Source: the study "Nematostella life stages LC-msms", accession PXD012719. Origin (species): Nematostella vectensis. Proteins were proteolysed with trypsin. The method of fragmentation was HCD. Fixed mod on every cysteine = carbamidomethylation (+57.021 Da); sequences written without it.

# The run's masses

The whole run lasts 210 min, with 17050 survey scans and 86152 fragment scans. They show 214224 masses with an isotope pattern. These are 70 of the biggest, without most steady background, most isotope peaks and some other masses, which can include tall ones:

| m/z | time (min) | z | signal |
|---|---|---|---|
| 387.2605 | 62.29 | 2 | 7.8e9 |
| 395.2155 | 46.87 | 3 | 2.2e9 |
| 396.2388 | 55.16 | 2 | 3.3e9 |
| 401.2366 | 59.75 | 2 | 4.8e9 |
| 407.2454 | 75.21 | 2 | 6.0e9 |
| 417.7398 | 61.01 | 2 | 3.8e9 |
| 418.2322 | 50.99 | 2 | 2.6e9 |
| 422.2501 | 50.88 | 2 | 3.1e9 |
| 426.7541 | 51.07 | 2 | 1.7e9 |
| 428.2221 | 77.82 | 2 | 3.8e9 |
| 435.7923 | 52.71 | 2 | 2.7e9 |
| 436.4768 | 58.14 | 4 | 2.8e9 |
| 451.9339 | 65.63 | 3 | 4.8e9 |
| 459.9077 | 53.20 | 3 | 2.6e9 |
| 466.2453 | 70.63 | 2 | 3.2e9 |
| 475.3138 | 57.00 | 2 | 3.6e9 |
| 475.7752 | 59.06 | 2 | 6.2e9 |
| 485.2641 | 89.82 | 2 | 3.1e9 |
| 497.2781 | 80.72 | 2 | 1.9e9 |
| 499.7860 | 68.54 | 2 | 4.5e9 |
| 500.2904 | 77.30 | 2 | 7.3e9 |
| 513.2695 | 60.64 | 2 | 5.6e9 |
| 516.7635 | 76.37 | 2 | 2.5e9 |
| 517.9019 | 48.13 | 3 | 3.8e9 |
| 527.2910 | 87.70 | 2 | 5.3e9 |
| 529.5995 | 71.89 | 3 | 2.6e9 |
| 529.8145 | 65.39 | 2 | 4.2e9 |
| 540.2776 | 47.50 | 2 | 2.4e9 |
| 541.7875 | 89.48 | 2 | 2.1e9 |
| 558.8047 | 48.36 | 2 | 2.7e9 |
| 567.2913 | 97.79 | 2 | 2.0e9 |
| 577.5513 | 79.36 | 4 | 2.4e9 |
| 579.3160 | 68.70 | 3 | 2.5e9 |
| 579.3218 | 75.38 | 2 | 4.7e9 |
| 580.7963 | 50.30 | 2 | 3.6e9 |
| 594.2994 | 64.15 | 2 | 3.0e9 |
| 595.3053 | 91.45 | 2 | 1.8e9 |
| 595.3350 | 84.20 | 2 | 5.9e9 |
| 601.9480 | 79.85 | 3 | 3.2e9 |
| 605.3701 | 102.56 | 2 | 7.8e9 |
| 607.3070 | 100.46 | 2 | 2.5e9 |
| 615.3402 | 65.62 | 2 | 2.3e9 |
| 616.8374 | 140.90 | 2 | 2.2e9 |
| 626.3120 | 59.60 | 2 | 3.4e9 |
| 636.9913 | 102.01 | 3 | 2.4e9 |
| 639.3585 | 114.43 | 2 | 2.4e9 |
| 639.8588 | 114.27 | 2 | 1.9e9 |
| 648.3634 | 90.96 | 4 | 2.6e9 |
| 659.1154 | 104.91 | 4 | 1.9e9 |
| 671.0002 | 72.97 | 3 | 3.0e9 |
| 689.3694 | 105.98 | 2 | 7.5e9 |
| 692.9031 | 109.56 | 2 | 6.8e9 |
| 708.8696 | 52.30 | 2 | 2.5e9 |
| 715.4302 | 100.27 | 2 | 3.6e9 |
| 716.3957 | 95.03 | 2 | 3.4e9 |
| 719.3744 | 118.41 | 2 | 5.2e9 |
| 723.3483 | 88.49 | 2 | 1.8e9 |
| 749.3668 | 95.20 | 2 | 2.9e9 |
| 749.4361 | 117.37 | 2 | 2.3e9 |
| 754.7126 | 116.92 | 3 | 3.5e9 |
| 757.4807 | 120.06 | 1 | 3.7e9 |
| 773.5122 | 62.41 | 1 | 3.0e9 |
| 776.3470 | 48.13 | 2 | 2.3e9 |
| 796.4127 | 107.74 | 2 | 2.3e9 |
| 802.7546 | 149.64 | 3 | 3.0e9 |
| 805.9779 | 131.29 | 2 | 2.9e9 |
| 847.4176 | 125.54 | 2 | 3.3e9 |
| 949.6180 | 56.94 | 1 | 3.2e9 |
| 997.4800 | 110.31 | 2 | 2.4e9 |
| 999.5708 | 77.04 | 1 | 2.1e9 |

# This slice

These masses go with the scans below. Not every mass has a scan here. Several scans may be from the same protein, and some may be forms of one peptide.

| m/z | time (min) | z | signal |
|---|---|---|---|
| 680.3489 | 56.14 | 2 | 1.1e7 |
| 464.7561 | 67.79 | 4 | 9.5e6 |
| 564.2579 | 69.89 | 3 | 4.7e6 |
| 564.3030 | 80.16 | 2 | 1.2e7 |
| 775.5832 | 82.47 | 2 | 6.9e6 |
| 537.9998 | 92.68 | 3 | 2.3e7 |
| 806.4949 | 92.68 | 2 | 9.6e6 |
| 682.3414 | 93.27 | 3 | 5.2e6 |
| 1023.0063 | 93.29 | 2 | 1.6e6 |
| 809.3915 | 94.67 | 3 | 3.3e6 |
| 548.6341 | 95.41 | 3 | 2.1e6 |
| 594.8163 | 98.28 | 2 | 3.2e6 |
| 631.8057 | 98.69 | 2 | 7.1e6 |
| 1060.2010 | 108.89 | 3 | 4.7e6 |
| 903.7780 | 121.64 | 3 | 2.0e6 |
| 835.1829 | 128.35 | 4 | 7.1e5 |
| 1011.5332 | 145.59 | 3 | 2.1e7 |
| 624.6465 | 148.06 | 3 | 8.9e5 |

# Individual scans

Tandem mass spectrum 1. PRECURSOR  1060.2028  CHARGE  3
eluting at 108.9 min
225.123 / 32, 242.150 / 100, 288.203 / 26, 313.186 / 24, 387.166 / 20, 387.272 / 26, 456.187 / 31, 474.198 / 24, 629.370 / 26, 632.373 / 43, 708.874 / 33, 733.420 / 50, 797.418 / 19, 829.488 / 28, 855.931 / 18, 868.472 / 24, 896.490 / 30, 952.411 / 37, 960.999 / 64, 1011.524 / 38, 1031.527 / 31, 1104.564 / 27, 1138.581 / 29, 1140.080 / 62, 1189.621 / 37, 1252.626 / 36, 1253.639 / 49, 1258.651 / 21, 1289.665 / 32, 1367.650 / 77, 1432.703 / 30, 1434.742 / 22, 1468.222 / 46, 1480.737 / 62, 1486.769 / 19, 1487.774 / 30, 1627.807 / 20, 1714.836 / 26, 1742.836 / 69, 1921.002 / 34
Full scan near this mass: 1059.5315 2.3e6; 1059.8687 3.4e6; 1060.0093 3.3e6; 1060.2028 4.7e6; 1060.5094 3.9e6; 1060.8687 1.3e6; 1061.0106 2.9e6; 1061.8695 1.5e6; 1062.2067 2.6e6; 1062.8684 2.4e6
Likeliest peptide: LQAGDDAGAVAWTPISHDLNLYASHADIVR via the M+2 peak (prob. 99%)
Fragment matches: b2 (242.150), y17²⁺ (960.999), y20²⁺ (1140.080), y23²⁺ (1253.639), y28²⁺ (1468.222), y18²⁺ (1011.524), y21²⁺ (1189.621), y17 (1921.002), b2-NH3 (225.123), y9 (1031.527), y27²⁺ (1432.703), y13 isotope (1487.774), y19²⁺ (1104.564), y3 (387.272), y8 (868.472), b3 (313.186), y11 (1258.651), y7 (797.418), y13 (1486.769), y15²⁺ (855.931)

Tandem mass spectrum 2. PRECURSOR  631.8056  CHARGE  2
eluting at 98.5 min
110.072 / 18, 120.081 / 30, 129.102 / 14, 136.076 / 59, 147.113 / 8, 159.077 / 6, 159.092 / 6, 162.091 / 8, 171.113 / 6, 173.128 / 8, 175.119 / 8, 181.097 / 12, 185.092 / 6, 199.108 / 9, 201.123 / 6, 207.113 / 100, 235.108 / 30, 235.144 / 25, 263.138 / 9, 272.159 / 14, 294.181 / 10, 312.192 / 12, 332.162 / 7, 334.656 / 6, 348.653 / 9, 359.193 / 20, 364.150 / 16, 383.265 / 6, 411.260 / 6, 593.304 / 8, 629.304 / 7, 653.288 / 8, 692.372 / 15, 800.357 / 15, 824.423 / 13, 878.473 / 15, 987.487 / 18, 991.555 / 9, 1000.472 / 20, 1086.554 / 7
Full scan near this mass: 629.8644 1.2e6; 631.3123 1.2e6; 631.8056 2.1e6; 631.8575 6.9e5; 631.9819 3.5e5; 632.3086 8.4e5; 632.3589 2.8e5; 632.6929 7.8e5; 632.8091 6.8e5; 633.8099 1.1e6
Likeliest peptide: VYSLFFDESR (prob. 90%)
Fragment matches: immonium Y (136.076), immonium F (120.081), a2 (235.144), y8 (1000.472), y6 (800.357), b2 (263.138), y5 (653.288), y1 (175.119), b3-H2O (332.162)
Likely also present: SAILSVVSFSPR (2+, m/z 631.86): b2 (159.077), b3 (272.159), y5 (593.304), y6 (692.372), y8 (878.473), y9 (991.555)

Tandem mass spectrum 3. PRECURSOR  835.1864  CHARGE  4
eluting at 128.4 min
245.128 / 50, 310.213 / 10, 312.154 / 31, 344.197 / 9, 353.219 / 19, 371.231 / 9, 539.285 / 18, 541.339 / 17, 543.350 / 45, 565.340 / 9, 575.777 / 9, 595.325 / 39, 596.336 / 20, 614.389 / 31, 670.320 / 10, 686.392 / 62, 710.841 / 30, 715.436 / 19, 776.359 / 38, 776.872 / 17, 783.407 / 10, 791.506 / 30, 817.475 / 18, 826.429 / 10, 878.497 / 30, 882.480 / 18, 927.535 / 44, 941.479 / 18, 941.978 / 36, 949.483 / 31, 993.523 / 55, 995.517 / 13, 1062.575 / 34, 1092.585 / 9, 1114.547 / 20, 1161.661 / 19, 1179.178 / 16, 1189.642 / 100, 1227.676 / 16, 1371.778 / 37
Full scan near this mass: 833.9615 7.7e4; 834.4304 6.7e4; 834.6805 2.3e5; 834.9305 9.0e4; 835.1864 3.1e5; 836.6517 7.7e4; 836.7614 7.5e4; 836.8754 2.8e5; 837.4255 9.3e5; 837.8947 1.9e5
Likeliest peptide: FPVPDNLVTWKEPFPNYTPVDYTAPSVLK via the M+3 peak (prob. 90%)
Fragment matches: y11 (1189.642), y9 (993.523), b2 (245.128), y5 (543.350), y11²⁺ (595.325), b16²⁺ isotope (941.978), int VPD (312.154), y6 (614.389), y8 (878.497), y7 (715.436), b16²⁺ (941.479), b8 (882.480), int PDNLV (539.285), b6 (670.320), b7 (783.407), y10 (1092.585), b3 (344.197)

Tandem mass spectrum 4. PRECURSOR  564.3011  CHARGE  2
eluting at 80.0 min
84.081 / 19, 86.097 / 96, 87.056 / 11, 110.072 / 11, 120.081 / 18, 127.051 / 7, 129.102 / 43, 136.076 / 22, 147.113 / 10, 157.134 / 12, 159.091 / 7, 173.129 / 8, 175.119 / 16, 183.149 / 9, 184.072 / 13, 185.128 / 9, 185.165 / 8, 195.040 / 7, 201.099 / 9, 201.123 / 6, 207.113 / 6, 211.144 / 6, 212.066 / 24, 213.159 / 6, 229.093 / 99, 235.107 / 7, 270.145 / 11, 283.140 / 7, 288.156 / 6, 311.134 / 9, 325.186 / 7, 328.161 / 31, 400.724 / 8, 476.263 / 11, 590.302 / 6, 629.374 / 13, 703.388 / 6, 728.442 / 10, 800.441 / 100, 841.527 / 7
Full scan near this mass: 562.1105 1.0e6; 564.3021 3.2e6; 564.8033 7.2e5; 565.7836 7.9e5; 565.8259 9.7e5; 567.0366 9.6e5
Likeliest peptide: NNVPLNPFGR (prob. 99%)
Fragment matches: y7 (800.441), b2 (229.093), immonium L/I (86.097), b3 (328.161), b2-NH3 (212.066), immonium F (120.081), y1 (175.119), y4 (476.263), a1 (87.056), b3-NH3 (311.134), int PL-CO (183.149), a2 (201.099), y7²⁺ (400.724), int PLN (325.186), y5 (590.302), y6 (703.388), int PL (211.144)

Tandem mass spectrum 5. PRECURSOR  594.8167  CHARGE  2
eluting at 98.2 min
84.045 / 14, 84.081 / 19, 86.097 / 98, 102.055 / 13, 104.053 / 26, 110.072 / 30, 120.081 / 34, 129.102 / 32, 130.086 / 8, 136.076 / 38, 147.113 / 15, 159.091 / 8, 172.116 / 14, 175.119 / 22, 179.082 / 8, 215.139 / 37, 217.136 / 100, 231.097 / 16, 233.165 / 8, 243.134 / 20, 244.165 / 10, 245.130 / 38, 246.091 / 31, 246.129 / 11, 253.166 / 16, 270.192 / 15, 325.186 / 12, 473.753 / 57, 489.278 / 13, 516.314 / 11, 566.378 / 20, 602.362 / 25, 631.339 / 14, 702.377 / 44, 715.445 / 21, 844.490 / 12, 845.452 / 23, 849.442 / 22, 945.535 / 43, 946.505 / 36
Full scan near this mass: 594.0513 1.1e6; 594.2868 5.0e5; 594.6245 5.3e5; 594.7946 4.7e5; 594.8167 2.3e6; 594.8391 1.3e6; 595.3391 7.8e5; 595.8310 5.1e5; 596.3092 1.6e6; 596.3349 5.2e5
Likeliest peptide: LEPFADVLER (prob. 99%)
Fragment matches: immonium L/I (86.097), y8²⁺ (473.753), y6 (702.377), a2 (215.139), y8 (946.505), immonium F (120.081), y7 (849.442), y1 (175.119), b2 (243.134), immonium E-H2O (84.045), y5 (631.339), immonium E (102.055), y4 (516.314)
Likely also present: MITEIITNVR (2+, m/z 595.33): b2 (245.130), y4 (489.278), y5 (602.362), y6 (715.445), y7 (844.490), y8 (945.535)

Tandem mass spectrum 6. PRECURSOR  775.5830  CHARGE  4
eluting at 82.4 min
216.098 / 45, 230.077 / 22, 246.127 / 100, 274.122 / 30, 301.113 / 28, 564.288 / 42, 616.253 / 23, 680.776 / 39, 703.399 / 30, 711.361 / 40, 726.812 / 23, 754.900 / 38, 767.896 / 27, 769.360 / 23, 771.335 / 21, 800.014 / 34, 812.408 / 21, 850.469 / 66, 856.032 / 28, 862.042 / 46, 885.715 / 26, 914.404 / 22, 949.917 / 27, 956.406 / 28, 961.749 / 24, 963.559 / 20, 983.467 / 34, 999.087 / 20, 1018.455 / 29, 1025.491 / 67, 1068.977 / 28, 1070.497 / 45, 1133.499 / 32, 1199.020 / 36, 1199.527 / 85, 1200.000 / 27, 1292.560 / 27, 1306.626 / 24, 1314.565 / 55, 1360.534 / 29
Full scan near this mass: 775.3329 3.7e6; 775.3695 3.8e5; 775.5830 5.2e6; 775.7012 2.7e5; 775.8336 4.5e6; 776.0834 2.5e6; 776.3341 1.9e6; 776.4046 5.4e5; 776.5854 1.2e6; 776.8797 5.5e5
Likeliest peptide: NTDNAWMETHAVNYHDESGNTFNQFR via the M+1 peak (prob. 95%)
Fragment matches: y20²⁺ isotope (1199.527), y11 (1314.565), y9 (1070.497), b2 (216.098), y4 (564.288), y5 (711.361), y20²⁺ (1199.020), y8 (983.467), y19²⁺ (1133.499), y17²⁺ (1018.455), int DNA (301.113), y18²⁺ (1068.977), y16²⁺ (949.917), y24³⁺ (961.749), y15²⁺ (914.404), y6 (812.408)

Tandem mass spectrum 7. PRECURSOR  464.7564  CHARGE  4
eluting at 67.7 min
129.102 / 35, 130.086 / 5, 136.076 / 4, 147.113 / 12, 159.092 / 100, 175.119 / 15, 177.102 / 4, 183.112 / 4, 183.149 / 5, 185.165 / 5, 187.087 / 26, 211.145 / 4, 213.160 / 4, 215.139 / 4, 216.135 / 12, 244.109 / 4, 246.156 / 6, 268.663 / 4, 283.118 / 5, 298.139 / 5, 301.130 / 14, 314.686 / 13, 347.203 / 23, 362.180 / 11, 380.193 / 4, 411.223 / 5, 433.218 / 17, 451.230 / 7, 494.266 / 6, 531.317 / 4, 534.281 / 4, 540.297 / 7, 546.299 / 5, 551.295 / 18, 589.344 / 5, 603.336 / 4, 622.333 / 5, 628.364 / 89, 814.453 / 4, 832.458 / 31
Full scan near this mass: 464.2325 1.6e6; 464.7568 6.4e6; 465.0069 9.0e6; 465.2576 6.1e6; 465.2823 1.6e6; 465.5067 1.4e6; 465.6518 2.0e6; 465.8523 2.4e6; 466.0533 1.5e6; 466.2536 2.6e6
Likeliest peptide: EIHALSSASKPLAGFTAR (prob. 99%)
Fragment matches: y8 (832.458), y3 (347.203), y5 (551.295), b4-H2O (433.218), y1 (175.119), b3-H2O (362.180), b4 (451.230), y4 (494.266), y2 (246.156), b5-H2O (546.299), y6 (622.333), y12²⁺ (603.336), a2 (215.139), y8-H2O (814.453), b3 (380.193)

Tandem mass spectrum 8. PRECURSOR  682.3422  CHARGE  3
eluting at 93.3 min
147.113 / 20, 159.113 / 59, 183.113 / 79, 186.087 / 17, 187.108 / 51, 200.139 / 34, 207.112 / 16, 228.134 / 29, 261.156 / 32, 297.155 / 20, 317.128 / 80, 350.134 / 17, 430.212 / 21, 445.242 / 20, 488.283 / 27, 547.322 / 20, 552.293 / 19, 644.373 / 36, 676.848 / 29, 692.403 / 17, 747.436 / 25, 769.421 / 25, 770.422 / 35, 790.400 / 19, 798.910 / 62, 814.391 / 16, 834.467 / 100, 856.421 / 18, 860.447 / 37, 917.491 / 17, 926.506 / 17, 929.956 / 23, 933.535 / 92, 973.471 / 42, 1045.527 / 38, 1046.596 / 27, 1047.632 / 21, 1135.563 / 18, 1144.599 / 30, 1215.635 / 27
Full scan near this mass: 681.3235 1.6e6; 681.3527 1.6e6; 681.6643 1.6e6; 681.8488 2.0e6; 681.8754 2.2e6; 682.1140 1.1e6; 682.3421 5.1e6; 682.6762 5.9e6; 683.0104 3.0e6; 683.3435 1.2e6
Likeliest peptide: VSFDPFHAVGQSEGVNLNK (prob. 99%)
Fragment matches: y15²⁺ (798.910), a2 (159.113), b2 (187.108), y18²⁺ (973.471), y10 (1045.527), y8 (860.447), y6 (644.373), int NL-CO (200.139), y2 (261.156), y11 (1144.599), y13²⁺ (676.848), int NL (228.134), y12 (1215.635), y4 (488.283), y17²⁺ (929.956), y1 (147.113), int PFHAV (552.293), y15-NH3²⁺ (790.400), y16²⁺ (856.421), int GQ (186.087), int SFD (350.134)

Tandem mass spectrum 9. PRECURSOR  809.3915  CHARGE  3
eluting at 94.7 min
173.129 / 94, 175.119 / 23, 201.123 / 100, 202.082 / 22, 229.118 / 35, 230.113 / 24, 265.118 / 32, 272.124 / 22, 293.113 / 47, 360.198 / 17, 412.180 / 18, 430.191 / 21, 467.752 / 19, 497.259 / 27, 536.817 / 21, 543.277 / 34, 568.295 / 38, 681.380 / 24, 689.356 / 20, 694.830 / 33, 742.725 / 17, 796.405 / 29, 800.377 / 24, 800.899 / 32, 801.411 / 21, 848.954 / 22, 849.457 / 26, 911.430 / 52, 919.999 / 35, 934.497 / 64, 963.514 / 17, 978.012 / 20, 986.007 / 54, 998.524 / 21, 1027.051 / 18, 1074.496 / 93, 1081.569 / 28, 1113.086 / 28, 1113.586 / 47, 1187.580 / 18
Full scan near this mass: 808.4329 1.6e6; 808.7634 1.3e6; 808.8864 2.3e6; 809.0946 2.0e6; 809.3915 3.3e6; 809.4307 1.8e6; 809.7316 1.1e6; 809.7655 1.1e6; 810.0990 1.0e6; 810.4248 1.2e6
Likeliest peptide: YEYPCIGGAIKDIAWSPDSKR (prob. 60%)
Fragment matches: y18²⁺ (986.007), b2 (293.113), a2 (265.118), y16-NH3²⁺ isotope (849.457), y1 (175.119), y16-NH3²⁺ (848.954), y6 (689.356)

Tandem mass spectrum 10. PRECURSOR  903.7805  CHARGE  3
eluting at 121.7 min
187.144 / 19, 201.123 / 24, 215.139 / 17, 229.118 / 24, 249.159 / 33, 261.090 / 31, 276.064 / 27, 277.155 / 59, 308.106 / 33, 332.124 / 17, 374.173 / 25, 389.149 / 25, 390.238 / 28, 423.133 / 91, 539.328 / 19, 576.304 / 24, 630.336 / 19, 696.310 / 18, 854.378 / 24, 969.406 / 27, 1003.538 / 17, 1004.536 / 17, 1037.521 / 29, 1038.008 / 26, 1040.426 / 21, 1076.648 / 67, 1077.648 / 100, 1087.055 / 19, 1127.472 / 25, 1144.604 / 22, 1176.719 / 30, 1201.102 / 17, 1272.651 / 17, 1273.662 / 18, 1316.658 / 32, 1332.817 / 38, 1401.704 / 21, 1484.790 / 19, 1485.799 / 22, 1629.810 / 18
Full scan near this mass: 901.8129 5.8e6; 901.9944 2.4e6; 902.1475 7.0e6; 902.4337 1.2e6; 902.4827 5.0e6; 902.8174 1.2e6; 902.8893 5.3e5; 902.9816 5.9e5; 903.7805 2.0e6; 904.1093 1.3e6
Likeliest peptide: FCDLVETTIDLEQVENHEYLIK via the M+1 peak (prob. 90%)
Fragment matches: b3 (423.133), b2 (308.106), y17²⁺ (1037.521), int YLI (390.238), int CDL (389.149), y9 (1144.604), y11 (1401.704), y18²⁺ (1087.055), y3²⁺ (187.144), y10 isotope (1273.662), y13 (1629.810), y10 (1272.651), y20²⁺ (1201.102)

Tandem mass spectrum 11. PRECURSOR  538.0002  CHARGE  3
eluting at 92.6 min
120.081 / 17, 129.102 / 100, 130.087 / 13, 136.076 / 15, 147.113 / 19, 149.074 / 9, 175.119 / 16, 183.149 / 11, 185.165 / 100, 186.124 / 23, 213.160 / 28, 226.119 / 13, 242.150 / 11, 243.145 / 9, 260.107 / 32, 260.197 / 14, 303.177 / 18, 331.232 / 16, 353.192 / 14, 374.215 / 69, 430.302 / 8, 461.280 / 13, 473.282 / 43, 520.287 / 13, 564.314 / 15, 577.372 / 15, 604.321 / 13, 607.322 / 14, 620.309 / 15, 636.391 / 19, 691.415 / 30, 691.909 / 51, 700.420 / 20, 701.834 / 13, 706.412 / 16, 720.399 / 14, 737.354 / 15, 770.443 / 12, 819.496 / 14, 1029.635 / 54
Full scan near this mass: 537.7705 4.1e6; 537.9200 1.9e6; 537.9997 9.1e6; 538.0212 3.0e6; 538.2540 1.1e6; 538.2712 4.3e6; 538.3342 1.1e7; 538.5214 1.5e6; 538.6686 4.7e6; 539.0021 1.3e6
Likeliest peptide: VLQGGKPILEFVAIK (prob. 99%)
Fragment matches: a2 (185.165), y1-H2O (129.102), y9 (1029.635), y13-NH3²⁺ (691.909), y13-H2O²⁺ (691.415), b2 (213.160), int GK (186.124), y13²⁺ (700.420), y12²⁺ (636.391), y1 (147.113), immonium F (120.081), y3 (331.232), y6 (706.412), y5 (577.372), y7 (819.496), y2 (260.197), y1-NH3 (130.087), int LQ (242.150), int GGK (243.145), y4 (430.302)

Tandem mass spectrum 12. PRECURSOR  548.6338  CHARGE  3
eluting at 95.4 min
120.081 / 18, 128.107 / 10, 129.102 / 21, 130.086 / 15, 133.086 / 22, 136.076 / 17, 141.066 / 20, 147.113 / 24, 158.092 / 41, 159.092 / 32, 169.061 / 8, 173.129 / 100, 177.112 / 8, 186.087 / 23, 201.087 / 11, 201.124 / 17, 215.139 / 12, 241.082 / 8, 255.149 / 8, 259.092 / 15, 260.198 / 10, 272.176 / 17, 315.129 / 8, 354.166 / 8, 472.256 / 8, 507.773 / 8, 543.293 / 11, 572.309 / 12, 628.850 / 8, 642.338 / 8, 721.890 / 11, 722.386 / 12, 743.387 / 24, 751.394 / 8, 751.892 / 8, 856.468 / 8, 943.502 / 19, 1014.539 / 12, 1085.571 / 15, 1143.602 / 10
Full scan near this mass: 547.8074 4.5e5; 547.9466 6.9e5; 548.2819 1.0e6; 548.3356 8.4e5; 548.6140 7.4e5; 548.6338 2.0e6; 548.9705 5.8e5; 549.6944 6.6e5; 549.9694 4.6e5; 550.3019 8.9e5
Likeliest peptide: SIWLTNVKDYYIK via the M+1 peak (prob. 90%)
Fragment matches: a2 (173.129), immonium W (159.092), y1 (147.113), y1-H2O (129.102), b2 (201.124), immonium Y (136.076), y1-NH3 (130.086), y9²⁺ (572.309), y11²⁺ isotope (722.386), y11²⁺ (721.890), y9 (1143.602), y2 (260.198), y10²⁺ (628.850)

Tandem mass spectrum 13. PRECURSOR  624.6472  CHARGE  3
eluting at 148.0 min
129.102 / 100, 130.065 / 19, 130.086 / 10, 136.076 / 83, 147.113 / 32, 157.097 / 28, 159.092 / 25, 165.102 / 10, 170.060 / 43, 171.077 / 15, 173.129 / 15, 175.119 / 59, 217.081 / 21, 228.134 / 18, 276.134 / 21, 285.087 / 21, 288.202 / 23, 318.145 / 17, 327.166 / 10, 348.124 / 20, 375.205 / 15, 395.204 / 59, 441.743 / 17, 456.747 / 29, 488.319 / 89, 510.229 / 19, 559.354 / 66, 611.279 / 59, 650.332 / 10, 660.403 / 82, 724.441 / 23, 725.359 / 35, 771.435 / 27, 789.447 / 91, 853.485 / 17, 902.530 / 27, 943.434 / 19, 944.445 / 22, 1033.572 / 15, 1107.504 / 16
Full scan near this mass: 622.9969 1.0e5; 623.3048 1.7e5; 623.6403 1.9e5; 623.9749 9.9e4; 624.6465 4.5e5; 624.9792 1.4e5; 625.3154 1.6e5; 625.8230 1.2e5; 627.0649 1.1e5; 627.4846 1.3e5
Likeliest peptide: GVSTFMSEMLETASILR (prob. 99%)
Fragment matches: a2 (129.102), y7 (789.447), y4 (488.319), y6 (660.403), y5 (559.354), y1 (175.119), b2 (157.097), y7-H2O (771.435), y8 (902.530), y2 (288.202), int SE (217.081), int MSE (348.124), y9 (1033.572), b4-H2O (327.166)

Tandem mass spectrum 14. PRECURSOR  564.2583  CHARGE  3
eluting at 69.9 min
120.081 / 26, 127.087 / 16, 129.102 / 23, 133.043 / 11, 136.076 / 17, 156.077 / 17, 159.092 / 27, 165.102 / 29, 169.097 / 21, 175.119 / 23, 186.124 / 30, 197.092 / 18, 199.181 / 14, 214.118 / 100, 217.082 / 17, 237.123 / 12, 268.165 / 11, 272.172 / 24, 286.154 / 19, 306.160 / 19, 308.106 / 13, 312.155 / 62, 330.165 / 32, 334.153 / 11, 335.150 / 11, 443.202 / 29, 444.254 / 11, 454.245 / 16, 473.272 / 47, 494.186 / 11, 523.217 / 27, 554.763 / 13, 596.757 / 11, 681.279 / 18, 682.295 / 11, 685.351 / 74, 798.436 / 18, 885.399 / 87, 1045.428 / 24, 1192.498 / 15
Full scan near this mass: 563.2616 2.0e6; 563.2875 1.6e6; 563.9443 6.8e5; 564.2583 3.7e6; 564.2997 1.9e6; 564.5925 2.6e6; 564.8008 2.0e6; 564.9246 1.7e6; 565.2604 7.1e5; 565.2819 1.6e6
Likeliest peptide: VNVWFCPTNTHCR (prob. 99%)
Fragment matches: b2 (214.118), y7 (885.399), a2 (186.124), y7²⁺ (443.202), y8²⁺ (523.217), immonium W (159.092), immonium F (120.081), y8 (1045.428), y1 (175.119), int WF-CO (306.160), int VW (286.154), y10-NH3²⁺ (681.279), b2-NH3 (197.092), y9 (1192.498), int FC (308.106), int WF (334.153), immonium C(cam) (133.043), int WFC (494.186), y9²⁺ (596.757), y2 (335.150)

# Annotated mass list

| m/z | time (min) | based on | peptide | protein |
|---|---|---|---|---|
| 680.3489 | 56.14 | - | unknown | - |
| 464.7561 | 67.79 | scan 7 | EIHALSSASKPLAGFTAR | Acyl-coenzyme A oxidase (A7STV6) |
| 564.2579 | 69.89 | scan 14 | VNVWFCPTNTHCR | Uncharacterized protein (A7RPB9) |
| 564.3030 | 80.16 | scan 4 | NNVPLNPFGR | Nudix hydrolase domain-containing protein (A7SXK7) |
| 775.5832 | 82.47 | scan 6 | NTDNAWMETHAVNYHDESGNTFNQFR via the M+1 peak | Nudix hydrolase domain-containing protein (A7SXK7) |
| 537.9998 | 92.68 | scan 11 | VLQGGKPILEFVAIK | Nudix hydrolase domain-containing protein (A7SXK7) |
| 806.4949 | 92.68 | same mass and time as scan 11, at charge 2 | VLQGGKPILEFVAIK | Nudix hydrolase domain-containing protein (A7SXK7) |
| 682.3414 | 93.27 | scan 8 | VSFDPFHAVGQSEGVNLNK | Uncharacterized protein (A7RPB9) |
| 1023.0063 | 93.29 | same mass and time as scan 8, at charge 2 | VSFDPFHAVGQSEGVNLNK | Uncharacterized protein (A7RPB9) |
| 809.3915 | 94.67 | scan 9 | YEYPCIGGAIKDIAWSPDSKR (uncertain) | Actin-interacting protein 1 (A7RZB4), if the peptide is right |
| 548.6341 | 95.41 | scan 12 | SIWLTNVKDYYIK via the M+1 peak | Uncharacterized protein (A7RPB9) |
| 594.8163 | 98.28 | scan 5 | LEPFADVLER | DNA mismatch repair protein MSH2 (A7SD83) |
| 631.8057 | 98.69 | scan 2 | VYSLFFDESR | RuvB-like helicase (A7S8Z2) |
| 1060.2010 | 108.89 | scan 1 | LQAGDDAGAVAWTPISHDLNLYASHADIVR via the M+2 peak | Nudix hydrolase domain-containing protein (A7SXK7) |
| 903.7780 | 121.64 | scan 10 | FCDLVETTIDLEQVENHEYLIK via the M+1 peak | DNA mismatch repair protein MSH2 (A7SD83) |
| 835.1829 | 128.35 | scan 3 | FPVPDNLVTWKEPFPNYTPVDYTAPSVLK via the M+3 peak | Nudix hydrolase domain-containing protein (A7SXK7) |
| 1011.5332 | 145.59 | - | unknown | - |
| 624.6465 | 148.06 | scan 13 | GVSTFMSEMLETASILR | DNA mismatch repair protein MSH2 (A7SD83) |

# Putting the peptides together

- Scans 1, 3, 4, 6 and 11: 5 peptides of Nudix hydrolase domain-containing protein (NEMVEDRAFT_v1g136849, A7SXK7). These scans cover residues 19-47, 89-98, 132-146 and 216-271 of its 281 residues.
- Scans 5, 10 and 13: 3 peptides of DNA mismatch repair protein MSH2 (NEMVEDRAFT_v1g188431, A7SD83). These scans cover residues 271-280, 307-328 and 579-595 of its 792 residues.
- Scans 8, 12 and 14: 3 peptides of Uncharacterized protein (NEMVEDRAFT_v1g239742, A7RPB9). These scans cover residues 16-28, 118-136 and 144-156 of its 237 residues.